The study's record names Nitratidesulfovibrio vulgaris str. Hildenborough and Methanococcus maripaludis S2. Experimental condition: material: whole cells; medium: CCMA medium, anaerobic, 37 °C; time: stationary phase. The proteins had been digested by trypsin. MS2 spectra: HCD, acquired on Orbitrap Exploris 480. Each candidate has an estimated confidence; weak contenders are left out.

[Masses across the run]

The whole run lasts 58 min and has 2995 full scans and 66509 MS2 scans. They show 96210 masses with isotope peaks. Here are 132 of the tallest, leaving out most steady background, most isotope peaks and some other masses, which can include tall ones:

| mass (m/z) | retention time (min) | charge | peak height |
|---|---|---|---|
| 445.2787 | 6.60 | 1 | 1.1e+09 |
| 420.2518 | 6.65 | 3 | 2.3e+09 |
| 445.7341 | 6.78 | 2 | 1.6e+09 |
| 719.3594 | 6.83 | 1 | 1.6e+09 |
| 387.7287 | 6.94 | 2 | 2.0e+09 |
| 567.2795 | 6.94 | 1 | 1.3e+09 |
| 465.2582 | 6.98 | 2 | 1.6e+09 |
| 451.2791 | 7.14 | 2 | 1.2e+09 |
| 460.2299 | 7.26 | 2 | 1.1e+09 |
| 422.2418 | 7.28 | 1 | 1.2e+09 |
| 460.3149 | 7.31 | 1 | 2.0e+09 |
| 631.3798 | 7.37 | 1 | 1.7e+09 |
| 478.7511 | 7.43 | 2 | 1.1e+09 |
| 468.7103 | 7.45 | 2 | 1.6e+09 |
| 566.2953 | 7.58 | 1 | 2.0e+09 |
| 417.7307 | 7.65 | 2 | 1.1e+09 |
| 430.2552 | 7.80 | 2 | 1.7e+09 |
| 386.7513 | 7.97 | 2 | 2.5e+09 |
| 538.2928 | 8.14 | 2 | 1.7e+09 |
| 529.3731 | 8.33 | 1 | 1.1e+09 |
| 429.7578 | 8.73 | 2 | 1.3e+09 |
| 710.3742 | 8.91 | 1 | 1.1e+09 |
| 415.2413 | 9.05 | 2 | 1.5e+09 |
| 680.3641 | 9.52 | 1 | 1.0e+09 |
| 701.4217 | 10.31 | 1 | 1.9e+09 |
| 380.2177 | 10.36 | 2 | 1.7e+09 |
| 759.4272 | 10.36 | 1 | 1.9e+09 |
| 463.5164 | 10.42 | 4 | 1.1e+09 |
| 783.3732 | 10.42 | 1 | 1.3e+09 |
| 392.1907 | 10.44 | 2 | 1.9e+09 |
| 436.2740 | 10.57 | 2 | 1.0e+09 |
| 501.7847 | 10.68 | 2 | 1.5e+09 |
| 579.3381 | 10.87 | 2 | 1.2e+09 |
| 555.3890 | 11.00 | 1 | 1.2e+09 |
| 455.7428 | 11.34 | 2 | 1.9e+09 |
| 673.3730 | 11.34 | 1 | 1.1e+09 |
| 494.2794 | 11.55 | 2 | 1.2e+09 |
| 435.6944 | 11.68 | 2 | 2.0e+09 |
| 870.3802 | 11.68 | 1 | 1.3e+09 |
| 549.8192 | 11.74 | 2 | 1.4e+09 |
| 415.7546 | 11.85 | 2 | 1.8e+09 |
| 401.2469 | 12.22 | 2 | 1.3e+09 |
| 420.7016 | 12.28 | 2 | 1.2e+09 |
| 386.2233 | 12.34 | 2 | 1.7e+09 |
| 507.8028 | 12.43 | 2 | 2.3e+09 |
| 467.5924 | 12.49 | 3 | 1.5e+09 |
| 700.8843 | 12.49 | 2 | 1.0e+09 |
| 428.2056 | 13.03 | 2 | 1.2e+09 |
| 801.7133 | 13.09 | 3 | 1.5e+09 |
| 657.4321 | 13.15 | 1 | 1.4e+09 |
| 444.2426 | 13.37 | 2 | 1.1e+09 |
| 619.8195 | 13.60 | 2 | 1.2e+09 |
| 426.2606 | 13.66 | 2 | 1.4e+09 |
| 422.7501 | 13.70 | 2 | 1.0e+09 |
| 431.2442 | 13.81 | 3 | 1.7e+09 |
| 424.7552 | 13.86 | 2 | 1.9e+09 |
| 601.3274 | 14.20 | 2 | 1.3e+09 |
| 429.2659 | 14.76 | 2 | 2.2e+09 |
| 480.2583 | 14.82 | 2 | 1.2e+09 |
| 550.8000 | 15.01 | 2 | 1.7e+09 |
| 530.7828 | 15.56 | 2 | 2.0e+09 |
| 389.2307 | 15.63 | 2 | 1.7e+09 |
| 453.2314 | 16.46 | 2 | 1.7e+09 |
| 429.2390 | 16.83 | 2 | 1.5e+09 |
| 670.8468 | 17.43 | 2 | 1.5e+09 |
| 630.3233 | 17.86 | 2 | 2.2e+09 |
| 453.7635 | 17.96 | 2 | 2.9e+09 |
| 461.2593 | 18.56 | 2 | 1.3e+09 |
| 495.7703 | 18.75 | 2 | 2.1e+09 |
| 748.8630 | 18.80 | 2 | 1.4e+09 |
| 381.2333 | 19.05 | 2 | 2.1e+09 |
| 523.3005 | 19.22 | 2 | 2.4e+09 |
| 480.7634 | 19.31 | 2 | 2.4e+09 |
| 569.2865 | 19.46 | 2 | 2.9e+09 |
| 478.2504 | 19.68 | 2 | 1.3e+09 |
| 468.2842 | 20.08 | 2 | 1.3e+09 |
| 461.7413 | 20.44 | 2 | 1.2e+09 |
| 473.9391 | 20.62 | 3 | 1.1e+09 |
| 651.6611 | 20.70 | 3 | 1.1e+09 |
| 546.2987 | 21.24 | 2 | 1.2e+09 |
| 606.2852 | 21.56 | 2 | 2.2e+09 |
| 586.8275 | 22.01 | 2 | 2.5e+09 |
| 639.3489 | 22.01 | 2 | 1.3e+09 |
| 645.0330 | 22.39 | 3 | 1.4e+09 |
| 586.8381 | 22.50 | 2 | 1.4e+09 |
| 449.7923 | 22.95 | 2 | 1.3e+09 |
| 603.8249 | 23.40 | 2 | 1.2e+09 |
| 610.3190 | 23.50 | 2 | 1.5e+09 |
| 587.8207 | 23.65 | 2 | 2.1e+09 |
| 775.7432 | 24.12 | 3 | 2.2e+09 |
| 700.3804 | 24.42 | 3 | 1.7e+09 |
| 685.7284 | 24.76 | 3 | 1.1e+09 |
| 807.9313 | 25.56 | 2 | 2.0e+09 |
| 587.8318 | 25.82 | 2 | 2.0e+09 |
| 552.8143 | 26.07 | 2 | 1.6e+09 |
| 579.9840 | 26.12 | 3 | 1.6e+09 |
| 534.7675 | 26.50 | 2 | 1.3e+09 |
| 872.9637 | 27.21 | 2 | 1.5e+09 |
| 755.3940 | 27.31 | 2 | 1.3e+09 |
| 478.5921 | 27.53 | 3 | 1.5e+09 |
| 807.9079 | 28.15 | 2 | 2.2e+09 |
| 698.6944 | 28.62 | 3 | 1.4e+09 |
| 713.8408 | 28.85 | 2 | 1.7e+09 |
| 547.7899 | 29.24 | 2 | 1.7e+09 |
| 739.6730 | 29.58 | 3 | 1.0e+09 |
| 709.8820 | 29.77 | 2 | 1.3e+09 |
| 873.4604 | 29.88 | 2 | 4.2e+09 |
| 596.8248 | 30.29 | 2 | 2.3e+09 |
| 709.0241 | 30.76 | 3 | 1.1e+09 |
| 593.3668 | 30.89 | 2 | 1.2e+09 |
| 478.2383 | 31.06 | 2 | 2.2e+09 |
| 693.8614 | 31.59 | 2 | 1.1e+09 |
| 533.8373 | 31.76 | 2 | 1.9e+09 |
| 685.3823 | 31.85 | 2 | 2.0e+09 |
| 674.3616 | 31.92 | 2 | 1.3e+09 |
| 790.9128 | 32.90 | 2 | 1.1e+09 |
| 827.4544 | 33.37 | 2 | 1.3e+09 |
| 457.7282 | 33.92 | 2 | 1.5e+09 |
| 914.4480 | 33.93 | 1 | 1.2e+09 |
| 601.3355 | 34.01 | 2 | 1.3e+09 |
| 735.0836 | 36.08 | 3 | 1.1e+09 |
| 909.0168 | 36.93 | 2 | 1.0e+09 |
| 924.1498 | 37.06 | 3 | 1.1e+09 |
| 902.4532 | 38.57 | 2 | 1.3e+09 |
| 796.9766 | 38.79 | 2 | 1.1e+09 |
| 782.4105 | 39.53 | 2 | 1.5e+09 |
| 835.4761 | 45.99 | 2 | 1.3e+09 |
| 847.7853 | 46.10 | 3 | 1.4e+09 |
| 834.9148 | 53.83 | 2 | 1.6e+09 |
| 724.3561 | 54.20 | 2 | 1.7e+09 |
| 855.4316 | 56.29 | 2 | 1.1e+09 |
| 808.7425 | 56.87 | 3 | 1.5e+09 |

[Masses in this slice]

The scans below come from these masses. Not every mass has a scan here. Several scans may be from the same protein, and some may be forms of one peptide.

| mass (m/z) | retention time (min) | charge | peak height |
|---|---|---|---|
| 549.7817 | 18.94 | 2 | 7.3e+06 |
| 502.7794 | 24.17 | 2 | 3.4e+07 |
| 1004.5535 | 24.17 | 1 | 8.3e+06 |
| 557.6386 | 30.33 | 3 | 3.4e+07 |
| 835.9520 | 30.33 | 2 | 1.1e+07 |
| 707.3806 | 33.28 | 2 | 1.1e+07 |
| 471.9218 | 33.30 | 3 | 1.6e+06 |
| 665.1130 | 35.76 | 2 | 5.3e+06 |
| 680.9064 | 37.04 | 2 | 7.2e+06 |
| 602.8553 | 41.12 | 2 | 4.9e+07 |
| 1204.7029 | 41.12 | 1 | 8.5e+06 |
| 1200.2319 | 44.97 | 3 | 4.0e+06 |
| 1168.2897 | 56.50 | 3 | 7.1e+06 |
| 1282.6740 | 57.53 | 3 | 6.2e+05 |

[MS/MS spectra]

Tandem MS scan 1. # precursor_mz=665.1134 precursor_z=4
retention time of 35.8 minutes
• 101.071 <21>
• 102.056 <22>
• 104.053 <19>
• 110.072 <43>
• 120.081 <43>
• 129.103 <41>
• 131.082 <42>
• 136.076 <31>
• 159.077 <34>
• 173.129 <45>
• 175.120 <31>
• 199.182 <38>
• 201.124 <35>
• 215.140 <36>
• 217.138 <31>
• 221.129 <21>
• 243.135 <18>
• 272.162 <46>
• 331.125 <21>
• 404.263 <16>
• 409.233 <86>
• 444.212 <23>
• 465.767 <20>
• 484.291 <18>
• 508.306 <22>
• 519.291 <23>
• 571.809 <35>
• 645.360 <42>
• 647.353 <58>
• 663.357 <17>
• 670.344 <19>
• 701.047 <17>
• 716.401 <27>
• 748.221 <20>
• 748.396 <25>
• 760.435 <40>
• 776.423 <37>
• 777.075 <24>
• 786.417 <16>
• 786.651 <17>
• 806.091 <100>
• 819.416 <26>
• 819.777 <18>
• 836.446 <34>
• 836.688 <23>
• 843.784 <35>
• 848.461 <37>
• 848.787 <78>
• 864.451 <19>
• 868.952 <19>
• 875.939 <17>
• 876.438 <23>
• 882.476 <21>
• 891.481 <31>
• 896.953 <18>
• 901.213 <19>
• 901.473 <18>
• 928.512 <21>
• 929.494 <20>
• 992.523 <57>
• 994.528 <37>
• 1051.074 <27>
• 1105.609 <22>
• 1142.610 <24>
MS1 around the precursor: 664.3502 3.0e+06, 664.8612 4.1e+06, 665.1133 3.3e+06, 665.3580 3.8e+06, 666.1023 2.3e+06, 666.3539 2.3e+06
Suggested sequence: ISENLLMGKHTIDVLTMLQDKTR via the M+1 peak (high)
From: DUF1844 domain-containing protein (DVU_0493, Q72ES6, Nitratidesulfovibrio vulgaris)
Annotation: {"imm. Q": 101.071, "imm. E": 102.056, "imm. M": 104.053, "imm. H": 110.072, "a(2)": 173.129, "y(1)": 175.120, "b(2)": 201.124, "int. SEN": 331.125, "y(3)": 404.263, "b(4)": 444.212, "y(4)": 519.291, "y(5)": 647.353, "y(6)": 760.435, "b(14)++": 776.423, "y(22)+++": 848.461, "y(7)": 891.481, "y(16)++": 928.512, "y(8)": 992.523, "y(9)": 1105.609}

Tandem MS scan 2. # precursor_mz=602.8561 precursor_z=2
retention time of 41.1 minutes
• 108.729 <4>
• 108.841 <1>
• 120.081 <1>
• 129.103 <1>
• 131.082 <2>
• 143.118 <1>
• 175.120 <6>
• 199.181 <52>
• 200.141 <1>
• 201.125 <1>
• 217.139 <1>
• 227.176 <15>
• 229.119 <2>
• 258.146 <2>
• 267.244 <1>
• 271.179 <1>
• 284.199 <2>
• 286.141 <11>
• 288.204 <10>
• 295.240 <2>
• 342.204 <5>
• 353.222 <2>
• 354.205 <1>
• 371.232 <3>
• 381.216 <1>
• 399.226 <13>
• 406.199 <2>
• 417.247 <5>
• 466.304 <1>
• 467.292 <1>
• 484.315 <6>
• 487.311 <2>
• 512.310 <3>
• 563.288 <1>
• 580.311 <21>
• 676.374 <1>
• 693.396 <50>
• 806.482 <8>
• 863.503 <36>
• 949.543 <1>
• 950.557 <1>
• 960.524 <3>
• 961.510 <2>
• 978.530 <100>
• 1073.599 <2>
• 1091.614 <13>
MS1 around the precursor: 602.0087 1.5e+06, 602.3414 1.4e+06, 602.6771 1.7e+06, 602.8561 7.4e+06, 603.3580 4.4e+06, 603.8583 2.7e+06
Suggested sequence: LLDGILYELR (high)
From: DUF1844 domain-containing protein (DVU_0493, Q72ES6, Nitratidesulfovibrio vulgaris)
Annotation: {"y(1)": 175.120, "a(2)": 199.181, "int. LD-CO": 201.125, "b(2)": 227.176, "int. LD": 229.119, "y(2)-NH3": 271.179, "int. GIL": 284.199, "int. LDG": 286.141, "y(2)": 288.204, "b(3)": 342.204, "a(4)": 371.232, "b(4)-H2O": 381.216, "b(4)": 399.226, "int. LYE": 406.199, "y(3)": 417.247, "a(5)": 484.315, "b(5)": 512.310, "y(4)-NH3": 563.288, "y(4)": 580.311, "y(5)-NH3": 676.374, "y(5)": 693.396, "y(6)": 806.482, "y(7)": 863.503, "y(8)-H2O": 960.524, "y(8)-NH3": 961.510, "y(8)": 978.530, "y(9)-H2O": 1073.599, "y(9)": 1091.614}

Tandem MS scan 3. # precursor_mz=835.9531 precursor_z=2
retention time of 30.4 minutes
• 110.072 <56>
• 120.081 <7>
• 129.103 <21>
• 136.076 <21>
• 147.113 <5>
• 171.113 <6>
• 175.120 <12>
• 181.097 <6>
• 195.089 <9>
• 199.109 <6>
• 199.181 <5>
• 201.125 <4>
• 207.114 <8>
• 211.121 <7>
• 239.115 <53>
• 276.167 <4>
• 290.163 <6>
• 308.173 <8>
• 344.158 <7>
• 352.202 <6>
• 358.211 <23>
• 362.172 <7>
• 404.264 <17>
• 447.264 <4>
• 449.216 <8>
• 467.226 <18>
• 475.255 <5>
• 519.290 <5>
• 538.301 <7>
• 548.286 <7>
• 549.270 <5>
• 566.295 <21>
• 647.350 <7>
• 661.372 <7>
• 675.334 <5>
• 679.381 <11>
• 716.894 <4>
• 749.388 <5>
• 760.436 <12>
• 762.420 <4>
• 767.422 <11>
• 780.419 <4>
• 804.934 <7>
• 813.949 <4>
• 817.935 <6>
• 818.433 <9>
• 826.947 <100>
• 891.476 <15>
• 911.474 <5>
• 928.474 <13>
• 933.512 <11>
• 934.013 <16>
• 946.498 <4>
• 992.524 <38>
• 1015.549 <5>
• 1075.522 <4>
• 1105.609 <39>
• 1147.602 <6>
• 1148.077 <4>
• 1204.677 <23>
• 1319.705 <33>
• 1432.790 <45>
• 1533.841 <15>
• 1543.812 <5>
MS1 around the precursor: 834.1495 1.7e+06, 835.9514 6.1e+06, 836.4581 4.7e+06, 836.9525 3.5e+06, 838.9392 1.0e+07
Suggested sequence: HTIDVLTMLQDKTR (high)
From: DUF1844 domain-containing protein (DVU_0493, Q72ES6, Nitratidesulfovibrio vulgaris)
Annotation: {"imm. H": 110.072, "y(1)": 175.120, "a(2)": 211.121, "b(2)": 239.115, "y(2)": 276.167, "b(3)": 352.202, "y(3)": 404.264, "b(4)-H2O": 449.216, "b(4)": 467.226, "y(4)": 519.290, "a(5)": 538.301, "b(5)-H2O": 548.286, "b(5)": 566.295, "y(5)": 647.350, "b(6)-H2O": 661.372, "b(6)": 679.381, "y(12)++": 716.894, "y(6)": 760.436, "b(7)-H2O": 762.420, "y(13)++": 767.422, "parent-H2O++": 826.947, "y(7)": 891.476, "b(8)": 911.474, "y(8)": 992.524, "y(9)": 1105.609, "y(10)": 1204.677, "y(11)": 1319.705, "y(12)": 1432.790, "y(13)": 1533.841}

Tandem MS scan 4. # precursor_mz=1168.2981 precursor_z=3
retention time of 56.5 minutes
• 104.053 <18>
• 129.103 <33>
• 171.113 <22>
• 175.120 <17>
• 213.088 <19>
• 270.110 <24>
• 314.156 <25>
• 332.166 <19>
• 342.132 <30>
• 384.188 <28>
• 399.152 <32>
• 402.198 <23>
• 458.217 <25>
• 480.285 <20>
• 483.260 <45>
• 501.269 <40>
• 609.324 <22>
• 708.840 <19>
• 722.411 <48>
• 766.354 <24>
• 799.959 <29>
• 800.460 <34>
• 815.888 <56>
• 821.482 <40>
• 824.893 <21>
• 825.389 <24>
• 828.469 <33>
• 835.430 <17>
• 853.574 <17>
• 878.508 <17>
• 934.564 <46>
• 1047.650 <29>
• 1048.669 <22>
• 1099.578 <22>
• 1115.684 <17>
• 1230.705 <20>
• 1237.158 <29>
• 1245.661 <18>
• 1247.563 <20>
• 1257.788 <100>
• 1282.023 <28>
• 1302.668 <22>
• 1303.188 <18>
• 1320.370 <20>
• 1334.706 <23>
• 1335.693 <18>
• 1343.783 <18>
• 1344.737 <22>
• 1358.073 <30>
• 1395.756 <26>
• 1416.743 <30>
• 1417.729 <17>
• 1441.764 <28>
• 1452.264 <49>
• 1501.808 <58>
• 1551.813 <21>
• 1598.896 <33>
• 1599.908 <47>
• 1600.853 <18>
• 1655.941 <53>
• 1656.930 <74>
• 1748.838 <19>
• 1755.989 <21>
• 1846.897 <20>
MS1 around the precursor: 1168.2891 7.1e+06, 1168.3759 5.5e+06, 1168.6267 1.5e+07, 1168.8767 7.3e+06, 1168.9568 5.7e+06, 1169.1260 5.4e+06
Suggested sequence: unassigned

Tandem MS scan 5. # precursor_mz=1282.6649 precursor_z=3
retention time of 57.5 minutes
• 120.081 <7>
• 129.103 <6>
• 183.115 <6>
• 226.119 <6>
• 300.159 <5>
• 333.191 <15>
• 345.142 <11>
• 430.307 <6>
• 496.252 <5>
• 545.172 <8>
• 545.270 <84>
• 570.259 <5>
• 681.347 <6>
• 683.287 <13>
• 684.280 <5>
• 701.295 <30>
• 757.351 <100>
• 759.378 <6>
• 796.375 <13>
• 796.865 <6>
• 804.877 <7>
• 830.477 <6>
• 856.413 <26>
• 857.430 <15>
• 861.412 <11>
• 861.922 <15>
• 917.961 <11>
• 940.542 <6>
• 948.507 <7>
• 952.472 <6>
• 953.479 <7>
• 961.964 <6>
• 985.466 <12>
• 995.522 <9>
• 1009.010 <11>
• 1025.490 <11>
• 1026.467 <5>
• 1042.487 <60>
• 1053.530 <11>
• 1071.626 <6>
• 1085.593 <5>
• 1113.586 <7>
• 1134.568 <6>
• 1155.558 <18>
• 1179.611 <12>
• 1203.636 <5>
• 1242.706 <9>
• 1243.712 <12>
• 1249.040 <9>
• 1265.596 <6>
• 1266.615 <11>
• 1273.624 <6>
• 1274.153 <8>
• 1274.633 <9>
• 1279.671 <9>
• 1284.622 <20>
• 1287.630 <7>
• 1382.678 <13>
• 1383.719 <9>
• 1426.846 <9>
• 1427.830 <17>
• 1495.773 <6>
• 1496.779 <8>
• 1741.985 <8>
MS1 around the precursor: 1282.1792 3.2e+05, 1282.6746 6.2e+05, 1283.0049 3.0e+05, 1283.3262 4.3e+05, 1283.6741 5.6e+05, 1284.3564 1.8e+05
Suggested sequence: GDATPQMPQVTFSTFILSLASSALVQLGEVPDPDTGR (fairly high)
From: DUF1844 domain-containing protein (DVU_0493, Q72ES6, Nitratidesulfovibrio vulgaris)
Annotation: {"imm. F": 120.081, "int. PQ": 226.119, "int. LGE": 300.159, "y(3)": 333.191, "b(4)": 345.142, "y(5)": 545.270, "b(6)": 570.259, "b(7)-H2O": 683.287, "b(7)": 701.295, "y(7)": 757.351, "y(8)": 856.413, "y(17)-H2O++": 861.922, "y(9)": 985.466, "b(10)": 1025.490, "y(10)": 1042.487, "y(11)": 1155.558, "y(12)-H2O": 1265.596, "y(12)-NH3": 1266.615, "y(13)": 1382.678, "y(14)": 1495.773, "y(14) iso1": 1496.779}

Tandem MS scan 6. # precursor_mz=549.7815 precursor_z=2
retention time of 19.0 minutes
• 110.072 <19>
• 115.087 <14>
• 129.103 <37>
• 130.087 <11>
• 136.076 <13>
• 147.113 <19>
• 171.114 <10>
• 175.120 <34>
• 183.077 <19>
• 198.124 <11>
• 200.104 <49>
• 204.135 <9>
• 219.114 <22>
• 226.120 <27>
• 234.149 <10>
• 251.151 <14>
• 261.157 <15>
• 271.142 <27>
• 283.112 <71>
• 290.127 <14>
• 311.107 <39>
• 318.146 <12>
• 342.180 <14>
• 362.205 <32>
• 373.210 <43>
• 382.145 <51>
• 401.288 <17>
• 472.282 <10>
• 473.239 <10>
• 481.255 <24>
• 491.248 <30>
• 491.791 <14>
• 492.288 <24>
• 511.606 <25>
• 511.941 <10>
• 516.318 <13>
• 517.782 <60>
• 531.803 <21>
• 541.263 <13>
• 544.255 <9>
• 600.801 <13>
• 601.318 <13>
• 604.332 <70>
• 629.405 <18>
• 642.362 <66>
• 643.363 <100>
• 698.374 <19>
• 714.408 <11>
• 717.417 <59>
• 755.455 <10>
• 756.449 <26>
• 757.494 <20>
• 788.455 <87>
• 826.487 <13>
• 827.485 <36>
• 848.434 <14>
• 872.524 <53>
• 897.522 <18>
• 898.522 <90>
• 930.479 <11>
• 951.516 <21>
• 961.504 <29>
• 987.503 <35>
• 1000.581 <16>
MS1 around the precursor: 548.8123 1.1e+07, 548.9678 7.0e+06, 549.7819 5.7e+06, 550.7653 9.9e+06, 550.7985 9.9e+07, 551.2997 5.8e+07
Suggested sequence: M[Oxidation]YAIIETGGK (high)
From: Large ribosomal subunit protein bL21 (rplU, Q72DK2, Nitratidesulfovibrio vulgaris)
Annotation: {"y(1)-H2O": 129.103, "y(1)-NH3": 130.087, "imm. Y": 136.076, "y(1)": 147.113, "y(2)": 204.135, "y(3)": 261.157, "a(2)": 283.112, "b(2)": 311.107, "b(3)-CH4SO": 318.146, "y(4)": 362.205, "b(3)": 382.145, "y(5)-H2O": 473.239, "y(5)": 491.248, "parent-CH4SO++": 517.782, "parent-NH3++": 541.263, "y(6)": 604.332, "y(7)": 717.417, "y(8)": 788.455, "y(9)": 951.516}

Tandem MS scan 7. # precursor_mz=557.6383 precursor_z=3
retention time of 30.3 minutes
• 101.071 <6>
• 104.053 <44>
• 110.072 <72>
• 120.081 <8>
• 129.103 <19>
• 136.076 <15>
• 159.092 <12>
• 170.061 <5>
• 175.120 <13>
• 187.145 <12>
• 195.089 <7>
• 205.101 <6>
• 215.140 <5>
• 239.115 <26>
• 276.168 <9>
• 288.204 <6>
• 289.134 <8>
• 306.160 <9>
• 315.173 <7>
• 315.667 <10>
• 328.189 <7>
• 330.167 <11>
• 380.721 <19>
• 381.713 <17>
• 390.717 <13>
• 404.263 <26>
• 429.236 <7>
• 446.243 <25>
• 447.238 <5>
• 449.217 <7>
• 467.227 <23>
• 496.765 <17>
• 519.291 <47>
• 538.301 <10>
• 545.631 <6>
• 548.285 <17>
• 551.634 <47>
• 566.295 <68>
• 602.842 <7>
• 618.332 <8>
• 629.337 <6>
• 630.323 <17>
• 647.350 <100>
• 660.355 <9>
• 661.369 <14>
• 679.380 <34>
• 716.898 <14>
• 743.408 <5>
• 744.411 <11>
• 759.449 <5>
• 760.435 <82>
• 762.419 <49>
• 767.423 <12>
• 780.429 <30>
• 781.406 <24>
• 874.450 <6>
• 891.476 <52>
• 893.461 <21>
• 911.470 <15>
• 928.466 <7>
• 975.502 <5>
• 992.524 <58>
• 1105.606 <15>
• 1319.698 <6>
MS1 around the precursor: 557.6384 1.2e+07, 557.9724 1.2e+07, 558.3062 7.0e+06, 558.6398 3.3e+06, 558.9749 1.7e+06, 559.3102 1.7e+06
Same neutral mass as scan 3, in a different charge state and at about the same time. Recurring here: that scan's y(5), y(6), y(7), y(8), y(9), y(11), y(12)++ and y(13)++.
Suggested sequence: HTIDVLTMLQDKTR (high)
From: DUF1844 domain-containing protein (DVU_0493, Q72ES6, Nitratidesulfovibrio vulgaris)
Annotation: {"imm. Q": 101.071, "imm. M": 104.053, "imm. H": 110.072, "y(1)": 175.120, "int. TI-CO": 187.145, "int. TI": 215.140, "b(2)": 239.115, "y(2)": 276.168, "y(5)-H2O++": 315.173, "y(5)-NH3++": 315.667, "int. IDV": 328.189, "int. TID": 330.167, "y(6)++": 380.721, "b(7)-H2O++": 381.713, "b(7)++": 390.717, "y(3)": 404.263, "int. TIDV": 429.236, "y(7)++": 446.243, "b(8)-H2O++": 447.238, "b(4)-H2O": 449.217, "b(4)": 467.227, "y(8)++": 496.765, "y(4)": 519.291, "a(5)": 538.301, "b(5)-H2O": 548.285, "parent-H2O+++": 551.634, "b(5)": 566.295, "y(10)++": 602.842, "y(5)-H2O": 629.337, "y(5)-NH3": 630.323, "y(5)": 647.350, "y(11)++": 660.355, "b(6)-H2O": 661.369, "b(6)": 679.380, "y(12)++": 716.898, "y(6)-NH3": 743.408, "y(6)": 760.435, "b(7)-H2O": 762.419, "y(13)++": 767.423, "b(7)": 780.429, "y(7)-NH3": 874.450, "y(7)": 891.476, "b(8)-H2O": 893.461, "b(8)": 911.470, "y(8)-NH3": 975.502, "y(8)": 992.524, "y(9)": 1105.606, "y(11)": 1319.698}

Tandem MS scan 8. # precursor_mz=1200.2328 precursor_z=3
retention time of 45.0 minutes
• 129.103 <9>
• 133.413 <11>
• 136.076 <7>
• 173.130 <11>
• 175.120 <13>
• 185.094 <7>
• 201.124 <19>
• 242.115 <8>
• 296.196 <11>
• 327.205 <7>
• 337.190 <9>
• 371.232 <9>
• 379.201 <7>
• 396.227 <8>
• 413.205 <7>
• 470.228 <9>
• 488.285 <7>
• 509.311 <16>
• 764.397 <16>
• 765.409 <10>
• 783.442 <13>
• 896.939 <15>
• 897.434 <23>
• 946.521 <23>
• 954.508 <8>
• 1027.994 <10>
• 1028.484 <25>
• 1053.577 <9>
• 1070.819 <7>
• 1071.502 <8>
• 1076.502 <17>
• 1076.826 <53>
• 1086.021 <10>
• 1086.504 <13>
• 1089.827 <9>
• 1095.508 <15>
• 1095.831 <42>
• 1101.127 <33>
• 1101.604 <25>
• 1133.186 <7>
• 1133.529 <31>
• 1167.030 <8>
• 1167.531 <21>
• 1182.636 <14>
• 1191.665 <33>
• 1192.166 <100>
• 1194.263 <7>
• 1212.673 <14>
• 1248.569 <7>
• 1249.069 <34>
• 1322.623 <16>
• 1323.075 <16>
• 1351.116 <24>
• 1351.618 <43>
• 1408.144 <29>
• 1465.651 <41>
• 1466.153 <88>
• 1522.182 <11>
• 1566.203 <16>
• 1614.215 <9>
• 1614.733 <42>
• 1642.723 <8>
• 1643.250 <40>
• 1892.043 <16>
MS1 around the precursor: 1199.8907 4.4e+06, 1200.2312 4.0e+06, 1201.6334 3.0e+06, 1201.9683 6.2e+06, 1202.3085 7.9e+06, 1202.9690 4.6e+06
Suggested sequence: unassigned

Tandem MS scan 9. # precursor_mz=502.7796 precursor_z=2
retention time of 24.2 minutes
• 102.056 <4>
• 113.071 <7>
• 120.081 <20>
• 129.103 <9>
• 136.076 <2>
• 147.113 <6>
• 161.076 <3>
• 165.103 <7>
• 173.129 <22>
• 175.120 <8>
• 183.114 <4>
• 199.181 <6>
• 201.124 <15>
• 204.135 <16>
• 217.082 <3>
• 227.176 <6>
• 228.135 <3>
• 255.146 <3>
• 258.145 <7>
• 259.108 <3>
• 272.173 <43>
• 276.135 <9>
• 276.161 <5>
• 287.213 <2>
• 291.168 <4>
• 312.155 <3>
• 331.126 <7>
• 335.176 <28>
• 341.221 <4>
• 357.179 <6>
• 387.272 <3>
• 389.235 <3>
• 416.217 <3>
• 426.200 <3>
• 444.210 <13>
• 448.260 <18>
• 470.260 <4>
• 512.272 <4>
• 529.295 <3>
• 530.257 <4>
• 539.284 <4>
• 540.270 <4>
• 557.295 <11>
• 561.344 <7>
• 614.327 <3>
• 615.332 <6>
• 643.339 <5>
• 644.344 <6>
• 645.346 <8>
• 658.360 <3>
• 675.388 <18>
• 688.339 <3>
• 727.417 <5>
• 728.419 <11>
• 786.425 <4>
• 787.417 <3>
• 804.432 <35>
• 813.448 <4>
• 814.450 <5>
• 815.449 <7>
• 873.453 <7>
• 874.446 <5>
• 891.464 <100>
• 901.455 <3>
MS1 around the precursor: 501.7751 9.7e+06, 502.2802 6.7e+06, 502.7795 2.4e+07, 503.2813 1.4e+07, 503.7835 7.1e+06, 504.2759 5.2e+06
Suggested sequence: ISENLLMGK (high)
From: DUF1844 domain-containing protein (DVU_0493, Q72ES6, Nitratidesulfovibrio vulgaris)
Annotation: {"imm. E": 102.056, "y(1)-H2O": 129.103, "y(1)": 147.113, "a(2)": 173.129, "b(2)-H2O": 183.114, "int. LL-CO": 199.181, "b(2)": 201.124, "y(2)": 204.135, "int. SE": 217.082, "int. LL": 227.176, "int. NL": 228.135, "b(3)-H2O": 312.155, "int. SEN": 331.126, "y(3)": 335.176, "int. NLL": 341.221, "int. ENL": 357.179, "a(4)": 416.217, "b(4)-H2O": 426.200, "b(4)": 444.210, "y(4)": 448.260, "int. ENLL": 470.260, "b(5)-H2O": 539.284, "b(5)-NH3": 540.270, "b(5)": 557.295, "y(5)": 561.344, "y(6)-NH3": 658.360, "y(6)": 675.388, "y(7)-H2O": 786.425, "y(7)": 804.432, "y(8)-H2O": 873.453, "y(8)": 891.464}

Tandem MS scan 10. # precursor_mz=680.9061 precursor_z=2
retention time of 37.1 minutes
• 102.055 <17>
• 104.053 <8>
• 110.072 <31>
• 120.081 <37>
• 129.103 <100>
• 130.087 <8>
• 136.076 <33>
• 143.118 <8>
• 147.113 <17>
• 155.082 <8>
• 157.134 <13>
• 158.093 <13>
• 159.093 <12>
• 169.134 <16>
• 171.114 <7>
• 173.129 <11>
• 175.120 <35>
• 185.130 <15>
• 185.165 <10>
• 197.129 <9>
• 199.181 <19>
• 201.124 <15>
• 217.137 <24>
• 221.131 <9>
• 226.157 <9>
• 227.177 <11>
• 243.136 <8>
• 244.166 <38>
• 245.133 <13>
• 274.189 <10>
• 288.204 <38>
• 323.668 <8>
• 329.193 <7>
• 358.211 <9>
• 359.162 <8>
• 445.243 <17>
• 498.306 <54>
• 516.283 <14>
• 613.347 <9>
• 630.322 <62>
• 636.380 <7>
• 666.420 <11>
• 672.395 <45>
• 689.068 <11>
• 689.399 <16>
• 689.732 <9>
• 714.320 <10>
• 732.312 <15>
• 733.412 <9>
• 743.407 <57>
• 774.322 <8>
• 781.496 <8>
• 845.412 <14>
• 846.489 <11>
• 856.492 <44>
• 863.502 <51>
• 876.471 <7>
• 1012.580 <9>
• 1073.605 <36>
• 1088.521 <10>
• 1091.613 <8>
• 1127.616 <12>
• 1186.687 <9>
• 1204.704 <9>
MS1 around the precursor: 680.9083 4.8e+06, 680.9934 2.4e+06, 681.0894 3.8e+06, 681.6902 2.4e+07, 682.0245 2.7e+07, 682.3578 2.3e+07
Relative to scan 2, this peptide measures about 156.10 Da heavier. The peaks in common include scan 2's y(1), y(2), y(7) and y(9). Shifted by that mass: that scan's b(3) to 498.306 (b(4) here).
Suggested sequence: RLLDGILYELR (high)
From: DUF1844 domain-containing protein (DVU_0493, Q72ES6, Nitratidesulfovibrio vulgaris)
Annotation: {"imm. E": 102.055, "imm. Y": 136.076, "y(1)-NH3": 158.093, "y(1)": 175.120, "y(2)": 288.204, "b(4)": 498.306, "parent-NH3++": 672.395, "b(7)": 781.496, "y(7)": 863.502, "b(9)": 1073.605, "y(9)": 1091.613, "b(10)": 1186.687, "y(10)": 1204.704}
Another precursor seems to contribute: MLETAGEIADGVLINASNPK/3 at m/z 681.69, with y(1) 147.113, y(2) 244.166, b(2) 245.133, y(3) 358.211, y(4) 445.243, y(5) 516.283, y(6) 630.322, y(7) 743.407, b(8) 845.412, y(8) 856.492, y(10) 1012.580, y(11) 1127.616

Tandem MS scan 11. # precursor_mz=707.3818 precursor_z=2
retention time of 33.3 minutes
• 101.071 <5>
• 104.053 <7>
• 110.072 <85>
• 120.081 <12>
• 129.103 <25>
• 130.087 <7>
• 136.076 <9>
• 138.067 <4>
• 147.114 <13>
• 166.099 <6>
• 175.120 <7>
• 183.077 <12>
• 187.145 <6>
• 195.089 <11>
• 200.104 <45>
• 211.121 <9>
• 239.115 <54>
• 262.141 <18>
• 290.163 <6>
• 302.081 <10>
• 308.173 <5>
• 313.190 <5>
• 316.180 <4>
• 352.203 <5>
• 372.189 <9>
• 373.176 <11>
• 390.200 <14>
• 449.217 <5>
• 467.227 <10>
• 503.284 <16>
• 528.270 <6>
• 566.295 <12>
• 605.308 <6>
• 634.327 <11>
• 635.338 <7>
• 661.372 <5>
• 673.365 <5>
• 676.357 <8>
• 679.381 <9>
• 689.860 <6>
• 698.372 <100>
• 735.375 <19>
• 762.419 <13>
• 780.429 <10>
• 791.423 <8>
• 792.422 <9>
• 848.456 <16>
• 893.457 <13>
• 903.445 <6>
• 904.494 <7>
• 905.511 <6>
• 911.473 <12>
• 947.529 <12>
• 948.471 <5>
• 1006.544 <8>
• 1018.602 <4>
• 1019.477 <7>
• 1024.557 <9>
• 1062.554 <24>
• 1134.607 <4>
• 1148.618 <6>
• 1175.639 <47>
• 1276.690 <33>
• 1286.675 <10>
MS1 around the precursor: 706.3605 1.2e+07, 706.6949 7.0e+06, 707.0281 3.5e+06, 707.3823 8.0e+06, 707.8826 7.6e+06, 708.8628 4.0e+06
Compared with scan 3, the neutral mass is about 257.14 Da lighter. Recurring here: scan 3's b(2), b(3), b(4), b(5), b(6) and b(8). Moved by the same mass: scan 3's y(4) to 262.141 (y(2) here), y(5) to 390.200 (y(3) here), y(6) to 503.284 (y(4) here), y(7) to 634.327 (y(5) here), y(8) to 735.375 (y(6) here).
Suggested sequence: HTIDVLTMLQDK (high)
From: DUF1844 domain-containing protein (DVU_0493, Q72ES6, Nitratidesulfovibrio vulgaris)
Annotation: {"imm. Q": 101.071, "imm. M": 104.053, "imm. H": 110.072, "y(1)-H2O": 129.103, "y(1)-NH3": 130.087, "y(1)": 147.114, "a(2)": 211.121, "b(2)": 239.115, "y(2)": 262.141, "b(3)": 352.203, "y(3)-H2O": 372.189, "y(3)-NH3": 373.176, "y(3)": 390.200, "b(4)-H2O": 449.217, "b(4)": 467.227, "y(4)": 503.284, "b(5)": 566.295, "y(5)": 634.327, "b(6)-H2O": 661.372, "b(6)": 679.381, "parent-H2O++": 698.372, "y(6)": 735.375, "b(7)-H2O": 762.419, "b(7)": 780.429, "y(7)": 848.456, "b(8)-H2O": 893.457, "b(8)": 911.473, "y(8)": 947.529, "b(9)-H2O": 1006.544, "b(9)": 1024.557, "y(9)": 1062.554, "b(10)-H2O": 1134.607, "y(10)": 1175.639, "y(11)": 1276.690}

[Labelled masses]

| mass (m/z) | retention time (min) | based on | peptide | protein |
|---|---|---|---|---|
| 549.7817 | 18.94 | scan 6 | M[Oxidation]YAIIETGGK | rplU |
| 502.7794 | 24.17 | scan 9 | ISENLLMGK | DUF1844 domain-containing protein (Q72ES6) |
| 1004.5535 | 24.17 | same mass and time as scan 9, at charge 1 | ISENLLMGK | DUF1844 domain-containing protein (Q72ES6) |
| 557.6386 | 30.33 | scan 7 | HTIDVLTMLQDKTR | DUF1844 domain-containing protein (Q72ES6) |
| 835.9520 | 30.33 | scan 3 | HTIDVLTMLQDKTR | DUF1844 domain-containing protein (Q72ES6) |
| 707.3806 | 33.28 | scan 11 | HTIDVLTMLQDK | DUF1844 domain-containing protein (Q72ES6) |
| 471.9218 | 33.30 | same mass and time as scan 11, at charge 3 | HTIDVLTMLQDK | DUF1844 domain-containing protein (Q72ES6) |
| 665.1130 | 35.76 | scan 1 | ISENLLMGKHTIDVLTMLQDKTR via the M+1 peak | DUF1844 domain-containing protein (Q72ES6) |
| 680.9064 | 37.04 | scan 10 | RLLDGILYELR | DUF1844 domain-containing protein (Q72ES6) |
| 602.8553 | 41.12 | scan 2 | LLDGILYELR | DUF1844 domain-containing protein (Q72ES6) |
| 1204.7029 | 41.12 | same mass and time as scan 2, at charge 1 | LLDGILYELR | DUF1844 domain-containing protein (Q72ES6) |
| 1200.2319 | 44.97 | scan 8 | not assigned | - |
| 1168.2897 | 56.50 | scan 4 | not assigned | - |
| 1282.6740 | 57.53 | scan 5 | GDATPQMPQVTFSTFILSLASSALVQLGEVPDPDTGR | DUF1844 domain-containing protein (Q72ES6) |

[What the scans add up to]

- Scans 1, 2, 3, 5, 7, 9, 10 and 11: 7 peptides of DUF1844 domain-containing protein (DVU_0493, Q72ES6, Nitratidesulfovibrio vulgaris). These scans cover residues 16-75 and 84-94 of its 102 residues.